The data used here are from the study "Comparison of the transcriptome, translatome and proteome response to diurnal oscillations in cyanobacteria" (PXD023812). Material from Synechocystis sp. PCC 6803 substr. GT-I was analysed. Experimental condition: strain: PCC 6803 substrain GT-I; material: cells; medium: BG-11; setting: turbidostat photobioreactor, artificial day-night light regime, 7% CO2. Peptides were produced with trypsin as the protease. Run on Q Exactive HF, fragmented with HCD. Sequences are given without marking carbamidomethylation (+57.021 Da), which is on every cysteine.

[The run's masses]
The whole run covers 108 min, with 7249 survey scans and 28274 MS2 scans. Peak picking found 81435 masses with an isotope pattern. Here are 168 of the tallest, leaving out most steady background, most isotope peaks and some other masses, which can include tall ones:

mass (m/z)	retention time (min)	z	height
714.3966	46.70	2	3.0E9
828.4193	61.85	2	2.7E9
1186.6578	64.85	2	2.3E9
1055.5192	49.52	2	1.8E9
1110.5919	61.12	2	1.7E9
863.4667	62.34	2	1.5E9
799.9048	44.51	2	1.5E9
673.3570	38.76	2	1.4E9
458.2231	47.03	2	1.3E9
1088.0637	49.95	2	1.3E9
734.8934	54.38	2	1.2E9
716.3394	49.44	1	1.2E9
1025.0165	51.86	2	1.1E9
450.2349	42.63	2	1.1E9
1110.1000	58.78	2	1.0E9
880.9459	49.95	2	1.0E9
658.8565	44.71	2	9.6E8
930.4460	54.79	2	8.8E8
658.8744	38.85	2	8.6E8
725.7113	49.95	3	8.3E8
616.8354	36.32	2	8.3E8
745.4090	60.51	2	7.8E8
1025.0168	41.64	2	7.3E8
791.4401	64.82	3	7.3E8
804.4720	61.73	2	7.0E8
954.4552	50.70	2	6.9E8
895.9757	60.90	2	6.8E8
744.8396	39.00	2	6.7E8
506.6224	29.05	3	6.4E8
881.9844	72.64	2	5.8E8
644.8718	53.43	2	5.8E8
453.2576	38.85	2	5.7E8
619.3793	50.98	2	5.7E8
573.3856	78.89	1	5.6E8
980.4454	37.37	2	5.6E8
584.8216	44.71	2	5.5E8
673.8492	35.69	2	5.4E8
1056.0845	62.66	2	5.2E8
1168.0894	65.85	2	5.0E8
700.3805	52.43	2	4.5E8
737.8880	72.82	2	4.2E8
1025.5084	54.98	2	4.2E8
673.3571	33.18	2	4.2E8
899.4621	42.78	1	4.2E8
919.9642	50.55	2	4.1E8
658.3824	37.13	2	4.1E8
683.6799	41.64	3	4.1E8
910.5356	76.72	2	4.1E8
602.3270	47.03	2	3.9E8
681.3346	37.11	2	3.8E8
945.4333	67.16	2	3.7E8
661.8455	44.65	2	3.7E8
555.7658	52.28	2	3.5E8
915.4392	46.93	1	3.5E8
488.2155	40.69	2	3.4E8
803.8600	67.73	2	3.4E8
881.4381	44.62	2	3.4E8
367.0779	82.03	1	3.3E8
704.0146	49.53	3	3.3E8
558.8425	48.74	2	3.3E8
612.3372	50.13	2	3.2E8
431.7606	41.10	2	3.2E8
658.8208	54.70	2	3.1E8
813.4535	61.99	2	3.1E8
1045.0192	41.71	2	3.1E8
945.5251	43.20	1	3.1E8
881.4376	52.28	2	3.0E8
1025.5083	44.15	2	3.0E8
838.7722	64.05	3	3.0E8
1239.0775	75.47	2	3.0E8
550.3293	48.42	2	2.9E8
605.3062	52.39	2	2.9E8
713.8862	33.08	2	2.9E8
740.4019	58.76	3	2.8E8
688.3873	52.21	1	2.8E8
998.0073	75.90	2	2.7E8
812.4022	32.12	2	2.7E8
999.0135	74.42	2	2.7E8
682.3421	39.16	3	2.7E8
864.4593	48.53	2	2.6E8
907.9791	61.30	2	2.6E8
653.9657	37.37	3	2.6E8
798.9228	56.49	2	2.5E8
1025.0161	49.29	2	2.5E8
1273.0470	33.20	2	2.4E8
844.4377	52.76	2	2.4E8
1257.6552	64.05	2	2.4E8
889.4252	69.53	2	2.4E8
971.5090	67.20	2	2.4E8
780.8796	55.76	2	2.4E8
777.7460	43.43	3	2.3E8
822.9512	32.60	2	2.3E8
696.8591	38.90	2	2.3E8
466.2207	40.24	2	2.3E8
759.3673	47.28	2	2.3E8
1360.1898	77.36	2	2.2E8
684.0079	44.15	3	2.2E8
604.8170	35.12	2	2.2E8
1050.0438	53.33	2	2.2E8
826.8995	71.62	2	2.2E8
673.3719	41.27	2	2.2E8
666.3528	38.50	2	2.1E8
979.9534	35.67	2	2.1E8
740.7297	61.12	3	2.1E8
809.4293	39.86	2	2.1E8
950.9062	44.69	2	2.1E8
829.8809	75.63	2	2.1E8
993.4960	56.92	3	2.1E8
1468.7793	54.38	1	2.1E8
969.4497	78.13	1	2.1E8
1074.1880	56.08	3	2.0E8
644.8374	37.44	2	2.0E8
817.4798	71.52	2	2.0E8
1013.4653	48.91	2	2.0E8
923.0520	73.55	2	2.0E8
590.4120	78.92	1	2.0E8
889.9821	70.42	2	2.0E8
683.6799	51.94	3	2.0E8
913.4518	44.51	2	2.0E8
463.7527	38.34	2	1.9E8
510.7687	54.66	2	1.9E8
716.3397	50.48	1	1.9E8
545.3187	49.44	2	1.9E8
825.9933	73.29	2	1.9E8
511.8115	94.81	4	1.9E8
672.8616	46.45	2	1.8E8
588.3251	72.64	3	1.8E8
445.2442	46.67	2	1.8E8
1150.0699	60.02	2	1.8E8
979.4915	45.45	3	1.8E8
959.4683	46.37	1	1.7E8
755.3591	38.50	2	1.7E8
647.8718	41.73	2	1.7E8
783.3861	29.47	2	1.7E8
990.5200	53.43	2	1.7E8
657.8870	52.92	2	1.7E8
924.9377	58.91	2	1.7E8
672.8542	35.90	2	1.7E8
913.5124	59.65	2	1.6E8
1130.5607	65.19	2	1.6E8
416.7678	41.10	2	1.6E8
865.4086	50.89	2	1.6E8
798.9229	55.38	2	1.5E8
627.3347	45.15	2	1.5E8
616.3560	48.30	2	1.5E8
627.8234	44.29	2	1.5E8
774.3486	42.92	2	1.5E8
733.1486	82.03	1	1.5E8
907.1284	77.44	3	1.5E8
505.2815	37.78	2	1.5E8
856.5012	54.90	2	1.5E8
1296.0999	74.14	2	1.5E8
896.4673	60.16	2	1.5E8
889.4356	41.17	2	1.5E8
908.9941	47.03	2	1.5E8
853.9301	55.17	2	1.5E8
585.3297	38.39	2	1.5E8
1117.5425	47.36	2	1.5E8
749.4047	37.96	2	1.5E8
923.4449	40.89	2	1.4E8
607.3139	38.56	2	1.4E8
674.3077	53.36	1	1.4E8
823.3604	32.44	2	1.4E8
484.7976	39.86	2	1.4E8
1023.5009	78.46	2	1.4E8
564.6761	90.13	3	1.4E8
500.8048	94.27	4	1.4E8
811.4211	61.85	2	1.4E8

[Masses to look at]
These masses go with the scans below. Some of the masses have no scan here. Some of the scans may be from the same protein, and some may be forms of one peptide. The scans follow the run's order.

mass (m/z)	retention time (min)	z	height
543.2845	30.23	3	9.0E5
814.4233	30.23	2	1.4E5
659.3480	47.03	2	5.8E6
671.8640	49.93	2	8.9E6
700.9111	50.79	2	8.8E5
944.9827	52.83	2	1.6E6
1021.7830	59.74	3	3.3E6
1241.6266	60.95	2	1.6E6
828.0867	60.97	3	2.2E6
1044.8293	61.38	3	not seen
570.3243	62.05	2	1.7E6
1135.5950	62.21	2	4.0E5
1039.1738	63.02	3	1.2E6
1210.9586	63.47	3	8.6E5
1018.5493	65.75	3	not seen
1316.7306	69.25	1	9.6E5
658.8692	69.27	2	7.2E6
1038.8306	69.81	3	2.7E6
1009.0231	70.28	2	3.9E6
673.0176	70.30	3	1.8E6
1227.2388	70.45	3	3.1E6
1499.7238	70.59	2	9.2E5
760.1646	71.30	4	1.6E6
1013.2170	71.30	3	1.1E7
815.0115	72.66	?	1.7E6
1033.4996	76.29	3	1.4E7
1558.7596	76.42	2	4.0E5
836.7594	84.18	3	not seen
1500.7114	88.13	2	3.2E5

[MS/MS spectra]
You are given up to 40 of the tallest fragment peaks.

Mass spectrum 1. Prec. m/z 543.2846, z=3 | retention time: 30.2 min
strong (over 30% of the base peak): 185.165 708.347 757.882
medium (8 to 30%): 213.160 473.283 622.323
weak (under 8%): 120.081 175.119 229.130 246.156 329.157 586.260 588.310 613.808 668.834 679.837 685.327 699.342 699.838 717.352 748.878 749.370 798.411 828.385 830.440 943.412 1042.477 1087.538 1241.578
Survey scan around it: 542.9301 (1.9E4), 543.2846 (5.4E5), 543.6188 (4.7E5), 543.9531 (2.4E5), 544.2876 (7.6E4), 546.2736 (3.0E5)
Leading candidate: IVGDRQELEDNLAR 0.99
Source protein: Pyridoxine/pyridoxamine 5'-phosphate oxidase (pdxH, P74211)
Peak labels:
ion	m/z
y1	175.119
a2	185.165
b2	213.160
y2-17	229.130
y2	246.156
int(GDR)	329.157
y4	473.283
y5	588.310
y10-17^2	613.808
y10^2	622.323
y11^2	679.837
y6-18	699.342
y12-17^2	699.838
y12^2	708.347
y6	717.352
y13-18^2	748.878
y13-17^2	749.370
y13^2	757.882
b7	798.411
y7	830.440
y9	1087.538

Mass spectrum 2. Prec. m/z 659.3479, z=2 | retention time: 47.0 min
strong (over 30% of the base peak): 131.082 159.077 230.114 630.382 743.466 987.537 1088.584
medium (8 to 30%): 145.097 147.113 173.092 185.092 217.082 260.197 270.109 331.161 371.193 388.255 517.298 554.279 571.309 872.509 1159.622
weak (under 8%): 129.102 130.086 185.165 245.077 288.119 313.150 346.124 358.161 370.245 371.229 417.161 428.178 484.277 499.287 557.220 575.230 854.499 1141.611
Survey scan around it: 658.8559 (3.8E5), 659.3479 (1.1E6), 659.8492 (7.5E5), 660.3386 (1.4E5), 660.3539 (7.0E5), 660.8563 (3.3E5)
Leading candidate: SAATDQ[+0.9840]ILEQLK 0.99
Source protein: Large ribosomal subunit protein bL12 (rplL, P23349)
Peak labels:
ion	m/z
y1-18	129.102
y1-17	130.086
a2	131.082
int(AT-28)	145.097
y1	147.113
b2	159.077
int(AT)	173.092
int(TD)	217.082
b3	230.114
int(DQ[+0.9840])	245.077
y2	260.197
int(ATD-18)	270.109
int(ATD)	288.119
b4-18	313.150
b4	331.161
int(TDQ[+0.9840])	346.124
int(DQ[+0.9840]I)	358.161
y3-18	370.245
int(LEQ)	371.193
y3-17	371.229
y3	388.255
int(ATDQ[+0.9840])	417.161
b5-18	428.178
int(ILEQ)	484.277
y4-18	499.287
y4	517.298
b6-18	557.220
y10-18^2	571.309
b6	575.230
y5	630.382
y6	743.466
y7-18	854.499
y7	872.509
y8	987.537
y9	1088.584
y10-18	1141.611
y10	1159.622

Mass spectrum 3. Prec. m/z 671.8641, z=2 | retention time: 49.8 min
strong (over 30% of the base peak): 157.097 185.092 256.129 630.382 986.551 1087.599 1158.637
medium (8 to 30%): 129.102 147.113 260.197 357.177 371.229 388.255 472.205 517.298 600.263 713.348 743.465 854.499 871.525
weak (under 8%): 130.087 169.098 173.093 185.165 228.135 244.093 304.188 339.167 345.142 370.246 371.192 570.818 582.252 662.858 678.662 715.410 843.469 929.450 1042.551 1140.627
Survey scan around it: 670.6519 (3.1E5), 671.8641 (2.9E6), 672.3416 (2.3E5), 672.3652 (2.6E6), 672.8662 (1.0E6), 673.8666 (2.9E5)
Compared with scan 2, the neutral mass is about 25.03 Da heavier. The peaks in common include that scan's y1, y2, y3, y4, y5 and y6. Moved by the same mass: scan 2's b6 to 600.263.
Leading candidate: [+26.0157]-SAATDQILEQLK 0.80
Source protein: Large ribosomal subunit protein bL12 (rplL, P23349), if the peptide is right
Peak labels:
ion	m/z
y1-18	129.102
y1-17	130.087
y1	147.113
a2	157.097
int(AT)	173.093
b2	185.092
a3	228.135
int(DQ)	244.093
b3	256.129
y2	260.197
b4-18	339.167
int(TDQ)	345.142
b4	357.177
y3-18	370.246
int(LEQ)	371.192
y3-17	371.229
y3	388.255
b5	472.205
y4	517.298
y10-18^2	570.818
b6-18	582.252
b6	600.263
y5	630.382
precursor-18^2	662.858
b7	713.348
y6	743.465
y7-17	854.499
y7	871.525
y8	986.551
y9	1087.599
y10-18	1140.627
y10	1158.637

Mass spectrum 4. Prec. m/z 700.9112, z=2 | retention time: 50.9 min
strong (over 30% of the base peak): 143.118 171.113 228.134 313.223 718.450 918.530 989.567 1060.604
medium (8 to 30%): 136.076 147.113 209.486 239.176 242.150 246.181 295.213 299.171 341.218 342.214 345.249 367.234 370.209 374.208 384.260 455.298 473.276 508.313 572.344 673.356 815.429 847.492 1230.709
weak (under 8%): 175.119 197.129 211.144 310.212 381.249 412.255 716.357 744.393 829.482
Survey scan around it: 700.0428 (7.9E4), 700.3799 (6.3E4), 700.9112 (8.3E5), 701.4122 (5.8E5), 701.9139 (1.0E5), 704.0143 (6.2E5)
Leading candidate: GLGIAAAEPLYVVK 0.99
Source protein: tRNA-specific 2-thiouridylase MnmA (mnmA, P73755)
Peak labels:
ion	m/z
Imm-Y	136.076
a2	143.118
y1	147.113
b2	171.113
int(PL)	211.144
b3	228.134
int(GIA)	242.150
y2	246.181
a4	313.223
b4	341.218
y3	345.249
int(PLY)	374.208
a5	384.260
b5	412.255
int(PLYV)	473.276
y4	508.313
int(PLYVV)	572.344
y6	718.450
y7-18	829.482
y7	847.492
y8	918.530
y9	989.567
y10	1060.604
y12	1230.709

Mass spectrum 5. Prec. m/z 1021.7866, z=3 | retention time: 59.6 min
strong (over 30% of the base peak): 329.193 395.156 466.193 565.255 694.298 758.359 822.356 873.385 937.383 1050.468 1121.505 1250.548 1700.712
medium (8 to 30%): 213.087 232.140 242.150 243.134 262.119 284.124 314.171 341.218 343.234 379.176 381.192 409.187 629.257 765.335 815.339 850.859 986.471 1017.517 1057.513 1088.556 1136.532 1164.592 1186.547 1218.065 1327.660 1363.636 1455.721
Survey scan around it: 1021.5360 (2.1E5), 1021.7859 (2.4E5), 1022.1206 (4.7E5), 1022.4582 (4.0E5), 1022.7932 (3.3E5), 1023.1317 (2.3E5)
Leading candidate: GFGFVEMSSDKEEDAAIEALDGAEWM[+15.9949]GR 0.99
Source protein: RNA-binding protein (ssr1480, P73557)
Peak labels:
ion	m/z
y2	232.140
int(IE)	243.134
b3	262.119
int(AIE)	314.171
y3	379.176
a4	381.192
b4	409.187
y4	565.255
y5	694.298
y7-64	758.359
y6	765.335
b15^2	815.339
y7	822.356
b16^2	850.859
y8-64	873.385
y8	937.383
y9-64	986.471
y9	1050.468
y10-64	1057.513
y10	1121.505
y11-64	1186.547
y11	1250.548
y12	1363.636
b16	1700.712
Probably mixed in: QLVFVQYGEFYEPVPVK [z=2] - b2 242.150, b3 341.218, y3 343.234, y10 1164.592, y11 1327.660, y12 1455.721

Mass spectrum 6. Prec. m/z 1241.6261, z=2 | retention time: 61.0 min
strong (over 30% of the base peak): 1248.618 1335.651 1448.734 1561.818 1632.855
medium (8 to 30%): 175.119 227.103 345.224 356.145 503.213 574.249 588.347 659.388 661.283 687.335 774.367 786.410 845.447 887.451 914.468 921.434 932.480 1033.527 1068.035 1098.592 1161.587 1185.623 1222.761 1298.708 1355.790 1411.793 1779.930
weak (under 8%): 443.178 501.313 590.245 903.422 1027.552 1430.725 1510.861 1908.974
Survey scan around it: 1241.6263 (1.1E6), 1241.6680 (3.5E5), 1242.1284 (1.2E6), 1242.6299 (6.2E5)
Leading candidate: FLSPEEFAILSSQTSGEASGVGIR 0.99
Source protein: Carboxyl-terminal-processing protease (ctpB, P75023)
Peak labels:
ion	m/z
y1	175.119
int(PE)	227.103
y3	345.224
int(PEE)	356.145
int(SPEE)	443.178
y5	501.313
int(PEEF)	503.213
int(PEEFA)	574.249
y6	588.347
y7	659.388
int(PEEFAI)	687.335
y9	845.447
b8-18	903.422
y10-18	914.468
b8	921.434
y10	932.480
y11	1033.527
y21^2	1068.035
y12	1161.587
y13	1248.618
y14	1335.651
y15-18	1430.725
y15	1448.734
y16	1561.818
y17	1632.855
y18	1779.930
y19	1908.974

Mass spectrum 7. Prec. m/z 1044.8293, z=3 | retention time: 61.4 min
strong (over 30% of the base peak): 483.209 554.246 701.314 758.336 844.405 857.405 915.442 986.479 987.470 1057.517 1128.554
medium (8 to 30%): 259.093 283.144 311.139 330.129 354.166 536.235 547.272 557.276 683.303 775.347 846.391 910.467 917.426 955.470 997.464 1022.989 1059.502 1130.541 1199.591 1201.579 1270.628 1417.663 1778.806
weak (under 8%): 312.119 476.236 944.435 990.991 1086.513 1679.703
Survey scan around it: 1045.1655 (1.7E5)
Leading candidate: Q[+0.9840]IEEAFGVSAAAPVGGMVM[+15.9949]AAAAAAPAEAAEEK 0.90
Source protein: Large ribosomal subunit protein bL12 (rplL, P23349)
Peak labels:
ion	m/z
int(EE)	259.093
int(EEA-18)	312.119
int(EEA)	330.129
b3-18	354.166
y4	476.236
b4-18	483.209
y5	547.272
b5-18	554.246
b6-18	701.314
b7-18	758.336
y8	844.405
b8-18	857.405
y9	915.442
b9-18	944.435
y10	986.479
y11	1057.517
b11-18	1086.513
y12	1128.554
y13	1199.591
y14	1270.628
y15	1417.663

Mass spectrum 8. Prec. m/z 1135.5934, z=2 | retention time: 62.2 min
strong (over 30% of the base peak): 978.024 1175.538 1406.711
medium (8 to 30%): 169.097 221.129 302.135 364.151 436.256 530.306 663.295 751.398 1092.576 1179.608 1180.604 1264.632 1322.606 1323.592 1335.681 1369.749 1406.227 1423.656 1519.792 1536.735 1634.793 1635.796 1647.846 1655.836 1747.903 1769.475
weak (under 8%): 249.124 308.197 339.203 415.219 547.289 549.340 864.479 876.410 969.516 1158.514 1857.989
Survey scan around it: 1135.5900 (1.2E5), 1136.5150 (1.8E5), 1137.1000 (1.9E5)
Leading candidate: SVEPPLQIAAEPISWSYLNR 0.90
Source protein: Slr0872 protein (slr0872, P73768)
Peak labels:
ion	m/z
b2-18	169.097
int(PPL)	308.197
int(PLQ)	339.203
int(PPLQ)	436.256
int(PPLQI)	549.340
b7	751.398
b8	864.479
y17-17^2	969.516
y17^2	978.024
y10	1264.632
y11	1335.681
y12	1406.711
y13	1519.792
y14	1647.846
y16	1857.989

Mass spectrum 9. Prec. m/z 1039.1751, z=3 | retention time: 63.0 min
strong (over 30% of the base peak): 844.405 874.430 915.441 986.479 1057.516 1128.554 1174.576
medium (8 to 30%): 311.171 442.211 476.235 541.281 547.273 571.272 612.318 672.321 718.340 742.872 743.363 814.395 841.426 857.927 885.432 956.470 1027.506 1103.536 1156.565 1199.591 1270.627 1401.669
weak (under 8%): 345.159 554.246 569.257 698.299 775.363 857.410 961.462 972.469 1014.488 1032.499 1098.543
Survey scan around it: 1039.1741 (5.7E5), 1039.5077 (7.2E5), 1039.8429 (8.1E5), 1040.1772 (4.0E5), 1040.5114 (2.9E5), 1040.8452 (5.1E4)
Compared with scan 7, this peptide measures about 16.96 Da lighter. Shared peaks include scan 7's y5, y8, y9, y10, y11, y12, y13 and y14.
Leading candidate: QIEEAFGVSAAAPVGGMVMAAAAAAPAEAAEEK 0.99
Source protein: Large ribosomal subunit protein bL12 (rplL, P23349)
Peak labels:
ion	m/z
int(AAAP)	311.171
int(VGGM)	345.159
int(PVGGM)	442.211
y4	476.235
int(PVGGMV)	541.281
y5	547.273
b5-17	554.246
int(PAEAAE)	569.257
b5	571.272
b6	718.340
b7	775.363
y8	844.405
b8-17	857.410
b8	874.430
y9	915.441
b9	961.462
y10	986.479
b10-18	1014.488
b10	1032.499
y11	1057.516
b11	1103.536
y12	1128.554
b12-18	1156.565
b12	1174.576
y13	1199.591
y14	1270.627
y15	1401.669

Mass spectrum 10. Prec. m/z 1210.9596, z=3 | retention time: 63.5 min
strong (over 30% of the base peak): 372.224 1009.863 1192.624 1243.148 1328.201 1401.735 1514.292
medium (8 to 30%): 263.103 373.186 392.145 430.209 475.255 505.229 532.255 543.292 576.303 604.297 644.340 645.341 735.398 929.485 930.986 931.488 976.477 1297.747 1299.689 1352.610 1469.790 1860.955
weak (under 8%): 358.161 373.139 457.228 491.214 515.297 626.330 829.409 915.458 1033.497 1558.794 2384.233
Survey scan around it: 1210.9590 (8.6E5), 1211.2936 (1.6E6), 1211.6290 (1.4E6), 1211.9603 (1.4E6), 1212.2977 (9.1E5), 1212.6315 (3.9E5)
Leading candidate: LVFDEPQFGITPGQAAVLYDGDRVLGGGIICPQK 0.90
Source protein: tRNA-specific 2-thiouridylase MnmA (mnmA, P73755)
Peak labels:
ion	m/z
int(FD)	263.103
y3	372.224
int(PQF)	373.186
int(FDE)	392.145
int(PQFG)	430.209
b4	475.255
int(VFDE)	491.214
y4	532.255
int(PQFGI)	543.292
a5	576.303
b5	604.297
int(PQFGIT)	644.340
y5	645.341
y14^2	735.398
b7	829.409
y9	929.485
y17^2	930.986
y17^2+i	931.488
b8	976.477
b9	1033.497
y23^2	1192.624
y24^2	1243.148
y12	1297.747
y25^2	1299.689
y26^2	1328.201
y27^2	1401.735
y14	1469.790
y29^2	1514.292
y17	1860.955
y23	2384.233

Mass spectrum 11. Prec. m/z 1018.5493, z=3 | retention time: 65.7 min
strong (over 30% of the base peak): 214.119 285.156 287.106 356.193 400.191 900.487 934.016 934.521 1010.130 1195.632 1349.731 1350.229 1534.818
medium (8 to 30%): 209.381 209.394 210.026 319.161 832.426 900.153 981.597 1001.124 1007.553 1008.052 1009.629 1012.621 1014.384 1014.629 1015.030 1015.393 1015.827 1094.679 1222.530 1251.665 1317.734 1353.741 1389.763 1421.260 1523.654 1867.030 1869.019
Leading candidate: NVAAPVLDM[+15.9949]LFPSGTPSRIPILAVTGTN[+0.9840]GK 0.80
Source protein: Cyanophycin synthetase (cphA, P73833), if the peptide is right
Peak labels:
ion	m/z
b2	214.119
b3	285.156
y3	319.161
b4	356.193
y19^2	934.016
y19^2+i	934.521
y20^2	1007.553
y20^2+i	1008.052
y24^2	1251.665
y26-64^2	1317.734
y26^2	1349.731
y26^2+i	1350.229
y19	1867.030

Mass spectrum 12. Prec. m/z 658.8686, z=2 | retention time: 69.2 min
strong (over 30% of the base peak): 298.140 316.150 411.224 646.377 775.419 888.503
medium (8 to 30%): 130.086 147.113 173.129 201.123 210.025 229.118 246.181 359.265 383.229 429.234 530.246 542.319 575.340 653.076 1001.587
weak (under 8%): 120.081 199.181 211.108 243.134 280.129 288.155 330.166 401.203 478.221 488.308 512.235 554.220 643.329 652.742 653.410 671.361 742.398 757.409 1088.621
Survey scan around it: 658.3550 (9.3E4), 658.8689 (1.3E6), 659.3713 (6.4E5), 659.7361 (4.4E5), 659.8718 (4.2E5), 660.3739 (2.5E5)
Leading candidate: [+27.9949]-SLSLLEASELVK 0.85
Source protein: Large ribosomal subunit protein bL12 (rplL, P23349)
Peak labels:
ion	m/z
y1-17	130.086
y1	147.113
a2	201.123
b2-18	211.108
b2	229.118
int(LE)	243.134
y2	246.181
a3	288.155
b3-18	298.140
b3	316.150
int(SEL)	330.166
y3	359.265
int(LEAS)	401.203
b4-18	411.224
b4	429.234
y4	488.308
b5	542.319
y5	575.340
y6	646.377
b6	671.361
b7	742.398
y7-18	757.409
y7	775.419
y8	888.503
y9	1001.587
y10	1088.621

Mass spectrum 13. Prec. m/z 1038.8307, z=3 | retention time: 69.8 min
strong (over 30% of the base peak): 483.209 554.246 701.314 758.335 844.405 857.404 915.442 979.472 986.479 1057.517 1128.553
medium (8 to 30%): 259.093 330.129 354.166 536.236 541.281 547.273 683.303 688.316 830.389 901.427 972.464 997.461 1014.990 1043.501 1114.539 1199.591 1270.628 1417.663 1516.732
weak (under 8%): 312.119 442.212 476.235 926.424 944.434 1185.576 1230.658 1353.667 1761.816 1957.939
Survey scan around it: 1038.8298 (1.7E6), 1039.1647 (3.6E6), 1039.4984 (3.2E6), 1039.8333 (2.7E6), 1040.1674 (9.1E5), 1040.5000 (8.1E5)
Compared with scan 9, this peptide measures about 1.03 Da lighter. Recurring here: that scan's y5, y8, y9, y10, y11, y12, y13 and y14.
Leading candidate: [-17.0265]-QIEEAFGVSAAAPVGGMVM[+15.9949]AAAAAAPAEAAEEK 0.98
Source protein: Large ribosomal subunit protein bL12 (rplL, P23349)
Peak labels:
ion	m/z
int(EE)	259.093
int(EEA-18)	312.119
int(EEA)	330.129
b3	354.166
int(PVGGM)	442.212
y4	476.235
b4	483.209
b5-18	536.236
int(PVGGMV)	541.281
y5	547.273
b5	554.246
b6-18	683.303
b6	701.314
b7	758.335
y8	844.405
b8	857.404
y9	915.442
b9-18	926.424
b9	944.434
y21^2	979.472
y10	986.479
b10-18	997.461
y22^2	1014.990
y11	1057.517
y12	1128.553
y13	1199.591
y14	1270.628
b14	1353.667
y15	1417.663
y16	1516.732
y19	1761.816
y21	1957.939

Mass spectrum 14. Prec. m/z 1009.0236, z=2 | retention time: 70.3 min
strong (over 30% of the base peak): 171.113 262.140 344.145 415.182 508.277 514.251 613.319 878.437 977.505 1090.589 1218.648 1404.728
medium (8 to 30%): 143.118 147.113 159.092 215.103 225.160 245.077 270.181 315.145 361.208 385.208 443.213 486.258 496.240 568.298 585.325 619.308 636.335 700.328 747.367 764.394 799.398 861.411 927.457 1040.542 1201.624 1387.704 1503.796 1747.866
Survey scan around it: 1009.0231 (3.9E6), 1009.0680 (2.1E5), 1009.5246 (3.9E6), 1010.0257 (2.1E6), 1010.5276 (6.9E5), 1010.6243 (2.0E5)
Leading candidate: AVVDEVWQLVNQQFVDK 0.99
Source protein: Carboxyl-terminal-processing protease (ctpB, P75023)
Peak labels:
ion	m/z
a2	143.118
y1	147.113
Imm-W	159.092
b2	171.113
int(VD)	215.103
int(DE)	245.077
y2	262.140
b3	270.181
int(WQ)	315.145
int(VDE)	344.145
y3	361.208
b4	385.208
int(VVDE)	443.213
a5	486.258
b5-18	496.240
y4	508.277
b5	514.251
a6	585.325
b6	613.319
y5-17	619.308
y5	636.335
y6-17	747.367
y6	764.394
b7	799.398
y7-17	861.411
y7	878.437
b8	927.457
y8	977.505
b9	1040.542
y9	1090.589
y10-17	1201.624
y10	1218.648
y11-17	1387.704
y11	1404.728
y12	1503.796
y14	1747.866

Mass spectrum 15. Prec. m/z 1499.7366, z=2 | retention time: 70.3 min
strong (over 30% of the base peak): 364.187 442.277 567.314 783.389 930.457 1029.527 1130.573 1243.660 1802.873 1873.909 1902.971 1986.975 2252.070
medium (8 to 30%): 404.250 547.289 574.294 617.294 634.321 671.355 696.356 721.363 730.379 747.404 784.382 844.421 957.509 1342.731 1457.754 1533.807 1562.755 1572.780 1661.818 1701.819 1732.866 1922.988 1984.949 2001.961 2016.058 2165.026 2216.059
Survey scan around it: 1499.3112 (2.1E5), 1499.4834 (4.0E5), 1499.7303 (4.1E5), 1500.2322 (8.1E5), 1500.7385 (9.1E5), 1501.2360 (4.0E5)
Leading candidate: SIYVGNLSYQATEDDVLTVFSEYGTVK 0.99
Source protein: RNA-binding protein (ssr1480, P73557)
Peak labels:
ion	m/z
b3	364.187
y4	404.250
y5	567.314
b6-17	617.294
b6	634.321
y6	696.356
b7-17	730.379
b7	747.404
y7	783.389
y8	930.457
y9	1029.527
y10	1130.573
y11	1243.660
y12	1342.731
y13	1457.754
y14	1572.780
y15	1701.819
y16	1802.873
y17	1873.909
y18-17	1984.949
y18	2001.961
y19	2165.026
b20	2216.059
y20	2252.070

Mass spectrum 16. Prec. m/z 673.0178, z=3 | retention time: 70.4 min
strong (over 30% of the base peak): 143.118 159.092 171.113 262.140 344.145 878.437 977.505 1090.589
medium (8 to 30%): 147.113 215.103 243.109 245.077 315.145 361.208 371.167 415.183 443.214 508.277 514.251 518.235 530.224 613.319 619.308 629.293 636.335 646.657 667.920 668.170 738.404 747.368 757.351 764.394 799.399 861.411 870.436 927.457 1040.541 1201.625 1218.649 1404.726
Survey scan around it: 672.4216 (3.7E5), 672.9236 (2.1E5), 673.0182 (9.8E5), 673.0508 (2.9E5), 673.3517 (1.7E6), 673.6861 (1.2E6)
The same neutral mass as scan 14, at another charge and at about the same time. Shared peaks include that scan's y4, y5, y6, y7, y8, y9, y10 and y11.
Leading candidate: AVVDEVWQLVNQQFVDK 0.99
Source protein: Carboxyl-terminal-processing protease (ctpB, P75023)
Peak labels:
ion	m/z
a2	143.118
y1	147.113
Imm-W	159.092
b2	171.113
int(VD)	215.103
int(NQ)	243.109
int(DE)	245.077
y2	262.140
int(WQ)	315.145
int(VDE)	344.145
y3	361.208
int(NQQ)	371.167
int(VVDE)	443.214
y4	508.277
b5	514.251
int(NQQF)	518.235
int(DEVW)	530.224
b6	613.319
y5-17	619.308
y5	636.335
y6-17	747.368
y6	764.394
b7	799.399
y7-17	861.411
y7	878.437
b8	927.457
y8	977.505
b9	1040.541
y9	1090.589
y10-17	1201.625
y10	1218.649
y11	1404.726

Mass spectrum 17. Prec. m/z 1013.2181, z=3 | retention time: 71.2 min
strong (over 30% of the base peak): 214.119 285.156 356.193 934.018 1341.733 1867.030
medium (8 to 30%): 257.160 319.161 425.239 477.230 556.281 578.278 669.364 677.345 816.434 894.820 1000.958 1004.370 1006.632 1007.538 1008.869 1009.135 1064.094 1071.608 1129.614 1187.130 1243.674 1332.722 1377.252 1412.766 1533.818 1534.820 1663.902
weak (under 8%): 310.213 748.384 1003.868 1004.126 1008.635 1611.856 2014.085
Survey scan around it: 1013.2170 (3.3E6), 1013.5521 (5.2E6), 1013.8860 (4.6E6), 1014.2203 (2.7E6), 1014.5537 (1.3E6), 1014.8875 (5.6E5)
Leading candidate: NVAAPVLDMLFPSGTPSRIPILAVTGTN[+0.9840]GK 0.90
Source protein: Cyanophycin synthetase (cphA, P73833)
Peak labels:
ion	m/z
b2	214.119
a3	257.160
b3	285.156
int(PVL)	310.213
y3	319.161
b4	356.193
int(PVLD)	425.239
y5	477.230
int(PVLDM)	556.281
y6	578.278
int(PVLDML)	669.364
y7	677.345
y8	748.384
y19^2	934.018
y21^2	1064.094
y11	1071.608
y22^2	1129.614
y23^2	1187.130
y24^2	1243.674
y26-18^2	1332.722
y26^2	1341.733
y27^2	1377.252
y28^2	1412.766
y19	1867.030
y20	2014.085

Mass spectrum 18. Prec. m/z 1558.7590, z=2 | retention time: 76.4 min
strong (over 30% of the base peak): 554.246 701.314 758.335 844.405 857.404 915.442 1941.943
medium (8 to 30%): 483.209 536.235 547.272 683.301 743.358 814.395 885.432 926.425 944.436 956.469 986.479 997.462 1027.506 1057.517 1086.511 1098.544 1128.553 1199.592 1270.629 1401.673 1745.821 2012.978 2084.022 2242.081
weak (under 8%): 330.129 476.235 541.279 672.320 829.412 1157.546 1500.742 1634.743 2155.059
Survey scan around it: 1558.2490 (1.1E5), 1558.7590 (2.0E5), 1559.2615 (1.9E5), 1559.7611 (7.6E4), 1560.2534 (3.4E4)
Leading candidate: QIEEAFGVSAAAPVGGMVMAAAAAAPAEAAEEK at M+1 0.98
Source protein: Large ribosomal subunit protein bL12 (rplL, P23349)
Peak labels:
ion	m/z
int(EEA)	330.129
y4	476.235
b4-17	483.209
int(PVGGMV)	541.279
y5	547.272
b5-17	554.246
b6-17	701.314
b7-17	758.335
y8	844.405
b8-17	857.404
y9	915.442
b9-17	944.436
y10	986.479
y11	1057.517
b11-17	1086.511
y12	1128.553
b12-17	1157.546
y13	1199.592
y14	1270.629
y15	1401.673
y16	1500.742
y19	1745.821
y21	1941.943
y22	2012.978
y23	2084.022
y24	2155.059
y25	2242.081

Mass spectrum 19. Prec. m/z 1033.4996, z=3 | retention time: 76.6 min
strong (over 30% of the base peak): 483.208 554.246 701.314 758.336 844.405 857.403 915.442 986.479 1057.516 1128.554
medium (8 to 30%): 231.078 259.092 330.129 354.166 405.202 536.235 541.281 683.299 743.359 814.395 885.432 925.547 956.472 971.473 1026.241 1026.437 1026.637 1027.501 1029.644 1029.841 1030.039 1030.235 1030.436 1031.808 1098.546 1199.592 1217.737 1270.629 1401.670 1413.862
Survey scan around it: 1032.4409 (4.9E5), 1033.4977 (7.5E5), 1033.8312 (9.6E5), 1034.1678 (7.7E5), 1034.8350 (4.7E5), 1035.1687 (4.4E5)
Relative to scan 13, this peptide measures about 15.99 Da lighter. Recurring here: that scan's b8, y8, y9, y10, y11, y12, y13 and y14. Moved by the same mass, divided by the ion's charge: that scan's y15 to 1401.670, y21^2 to 971.473.
Leading candidate: [-17.0265]-QIEEAFGVSAAAPVGGMVMAAAAAAPAEAAEEK 0.99
Source protein: Large ribosomal subunit protein bL12 (rplL, P23349)
Peak labels:
ion	m/z
int(EE)	259.092
int(EEA)	330.129
b3	354.166
y3	405.202
b4	483.208
b5-18	536.235
int(PVGGMV)	541.281
b5	554.246
b6-18	683.299
b6	701.314
b7	758.336
y8	844.405
b8	857.403
y9	915.442
y21^2	971.473
y10	986.479
precursor-18^3	1027.501
y11	1057.516
y12	1128.554
y13	1199.592
y14	1270.629
y15	1401.670

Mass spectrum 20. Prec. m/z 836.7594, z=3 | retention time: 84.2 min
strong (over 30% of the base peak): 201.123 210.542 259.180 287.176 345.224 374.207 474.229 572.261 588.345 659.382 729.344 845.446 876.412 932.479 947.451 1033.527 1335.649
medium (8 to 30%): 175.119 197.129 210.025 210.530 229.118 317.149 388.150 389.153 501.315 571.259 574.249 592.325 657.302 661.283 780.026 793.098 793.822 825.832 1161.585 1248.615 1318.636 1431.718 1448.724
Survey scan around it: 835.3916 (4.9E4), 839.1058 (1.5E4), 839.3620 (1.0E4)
Compared with scan 6, this peptide measures about 26.02 Da heavier. Shared peaks include that scan's y7, y9, y10, y11, y12, y13, y14 and y15. Moved by the same mass: scan 6's b8 to 947.451.
Leading candidate: [+26.0157]-FLSPEEFAILSSQTSGEASGVGIR 0.85
Source protein: Carboxyl-terminal-processing protease (ctpB, P75023)
Peak labels:
ion	m/z
y1	175.119
int(LS)	201.123
a2	259.180
b2	287.176
y3	345.224
b3	374.207
y5	501.315
int(PEEFA)	574.249
y6	588.345
y7	659.382
b6	729.344
y9	845.446
b7	876.412
y10	932.479
b8	947.451
y11	1033.527
y12	1161.585
y13	1248.615
y14	1335.649
y15-17	1431.718
y15	1448.724

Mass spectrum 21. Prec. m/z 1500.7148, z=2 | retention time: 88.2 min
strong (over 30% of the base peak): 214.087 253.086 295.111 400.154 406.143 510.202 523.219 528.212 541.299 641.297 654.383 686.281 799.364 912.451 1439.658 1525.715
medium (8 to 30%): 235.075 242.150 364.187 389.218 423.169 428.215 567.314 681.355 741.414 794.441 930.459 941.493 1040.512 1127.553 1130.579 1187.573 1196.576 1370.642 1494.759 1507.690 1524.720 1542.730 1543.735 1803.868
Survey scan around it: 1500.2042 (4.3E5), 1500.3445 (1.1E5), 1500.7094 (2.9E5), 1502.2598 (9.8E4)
Leading candidate: SIYVGN[+0.9840]LSYQ[+0.9840]ATEDDVLTVFSEYGTVK 0.25
Source protein: RNA-binding protein (ssr1480, P73557), if the peptide is right
Peak labels:
ion	m/z
b3	364.187
y5	567.314
y8-18	912.451
y8	930.459
y10	1130.579

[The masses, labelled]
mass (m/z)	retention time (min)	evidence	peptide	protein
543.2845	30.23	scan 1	IVGDRQELEDNLAR	pdxH
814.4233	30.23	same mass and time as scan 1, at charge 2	IVGDRQELEDNLAR	pdxH
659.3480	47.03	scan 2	SAATDQ[+0.9840]ILEQLK	rplL
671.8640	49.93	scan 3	[+26.0157]-SAATDQILEQLK (uncertain)	rplL, if the peptide is right
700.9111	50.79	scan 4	GLGIAAAEPLYVVK	mnmA
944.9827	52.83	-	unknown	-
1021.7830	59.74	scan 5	GFGFVEMSSDKEEDAAIEALDGAEWM[+15.9949]GR	RNA-binding protein (P73557)
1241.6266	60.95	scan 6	FLSPEEFAILSSQTSGEASGVGIR	ctpB
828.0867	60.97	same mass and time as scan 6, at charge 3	FLSPEEFAILSSQTSGEASGVGIR	ctpB
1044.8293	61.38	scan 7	Q[+0.9840]IEEAFGVSAAAPVGGMVM[+15.9949]AAAAAAPAEAAEEK	rplL
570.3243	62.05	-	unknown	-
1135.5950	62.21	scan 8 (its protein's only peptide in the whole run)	SVEPPLQIAAEPISWSYLNR	Slr0872 protein (P73768) (rests on one peptide)
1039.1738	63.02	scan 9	QIEEAFGVSAAAPVGGMVMAAAAAAPAEAAEEK	rplL
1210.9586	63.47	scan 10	LVFDEPQFGITPGQAAVLYDGDRVLGGGIICPQK	mnmA
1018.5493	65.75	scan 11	NVAAPVLDM[+15.9949]LFPSGTPSRIPILAVTGTN[+0.9840]GK (uncertain)	cphA, if the peptide is right
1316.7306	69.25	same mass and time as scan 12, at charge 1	[+27.9949]-SLSLLEASELVK	rplL
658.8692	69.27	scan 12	[+27.9949]-SLSLLEASELVK	rplL
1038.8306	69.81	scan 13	[-17.0265]-QIEEAFGVSAAAPVGGMVM[+15.9949]AAAAAAPAEAAEEK	rplL
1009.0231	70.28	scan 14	AVVDEVWQLVNQQFVDK	ctpB
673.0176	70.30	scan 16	AVVDEVWQLVNQQFVDK	ctpB
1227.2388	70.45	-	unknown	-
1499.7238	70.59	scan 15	SIYVGNLSYQATEDDVLTVFSEYGTVK	RNA-binding protein (P73557)
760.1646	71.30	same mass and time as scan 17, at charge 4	NVAAPVLDMLFPSGTPSRIPILAVTGTN[+0.9840]GK	cphA
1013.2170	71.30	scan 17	NVAAPVLDMLFPSGTPSRIPILAVTGTN[+0.9840]GK	cphA
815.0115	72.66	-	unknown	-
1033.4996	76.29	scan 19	[-17.0265]-QIEEAFGVSAAAPVGGMVMAAAAAAPAEAAEEK	rplL
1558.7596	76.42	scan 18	QIEEAFGVSAAAPVGGMVMAAAAAAPAEAAEEK at M+1	rplL
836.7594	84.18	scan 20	[+26.0157]-FLSPEEFAILSSQTSGEASGVGIR	ctpB
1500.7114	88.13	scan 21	SIYVGN[+0.9840]LSYQ[+0.9840]ATEDDVLTVFSEYGTVK (only a guess)	RNA-binding protein (P73557), if the peptide is right

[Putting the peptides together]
- Scans 2, 7, 9, 12, 13, 18 and 19: 3 peptides of Large ribosomal subunit protein bL12 (rplL, P23349). These scans cover residues 2-58 of its 128 residues. Scan 3 may belong here too.
- Scans 4 and 10: 2 peptides of tRNA-specific 2-thiouridylase MnmA (mnmA, P73755). These scans cover residues 241-254 and 319-352 of its 358 residues.
- Scans 5 and 15: 2 peptides of RNA-binding protein (ssr1480, P73557). These scans cover residues 2-28 and 43-70 of its 83 residues. Scan 21 may belong here too.
- Scans 6, 14, 16 and 20: 2 peptides of Carboxyl-terminal-processing protease (ctpB, P75023). These scans cover residues 65-81 and 124-147 of its 462 residues.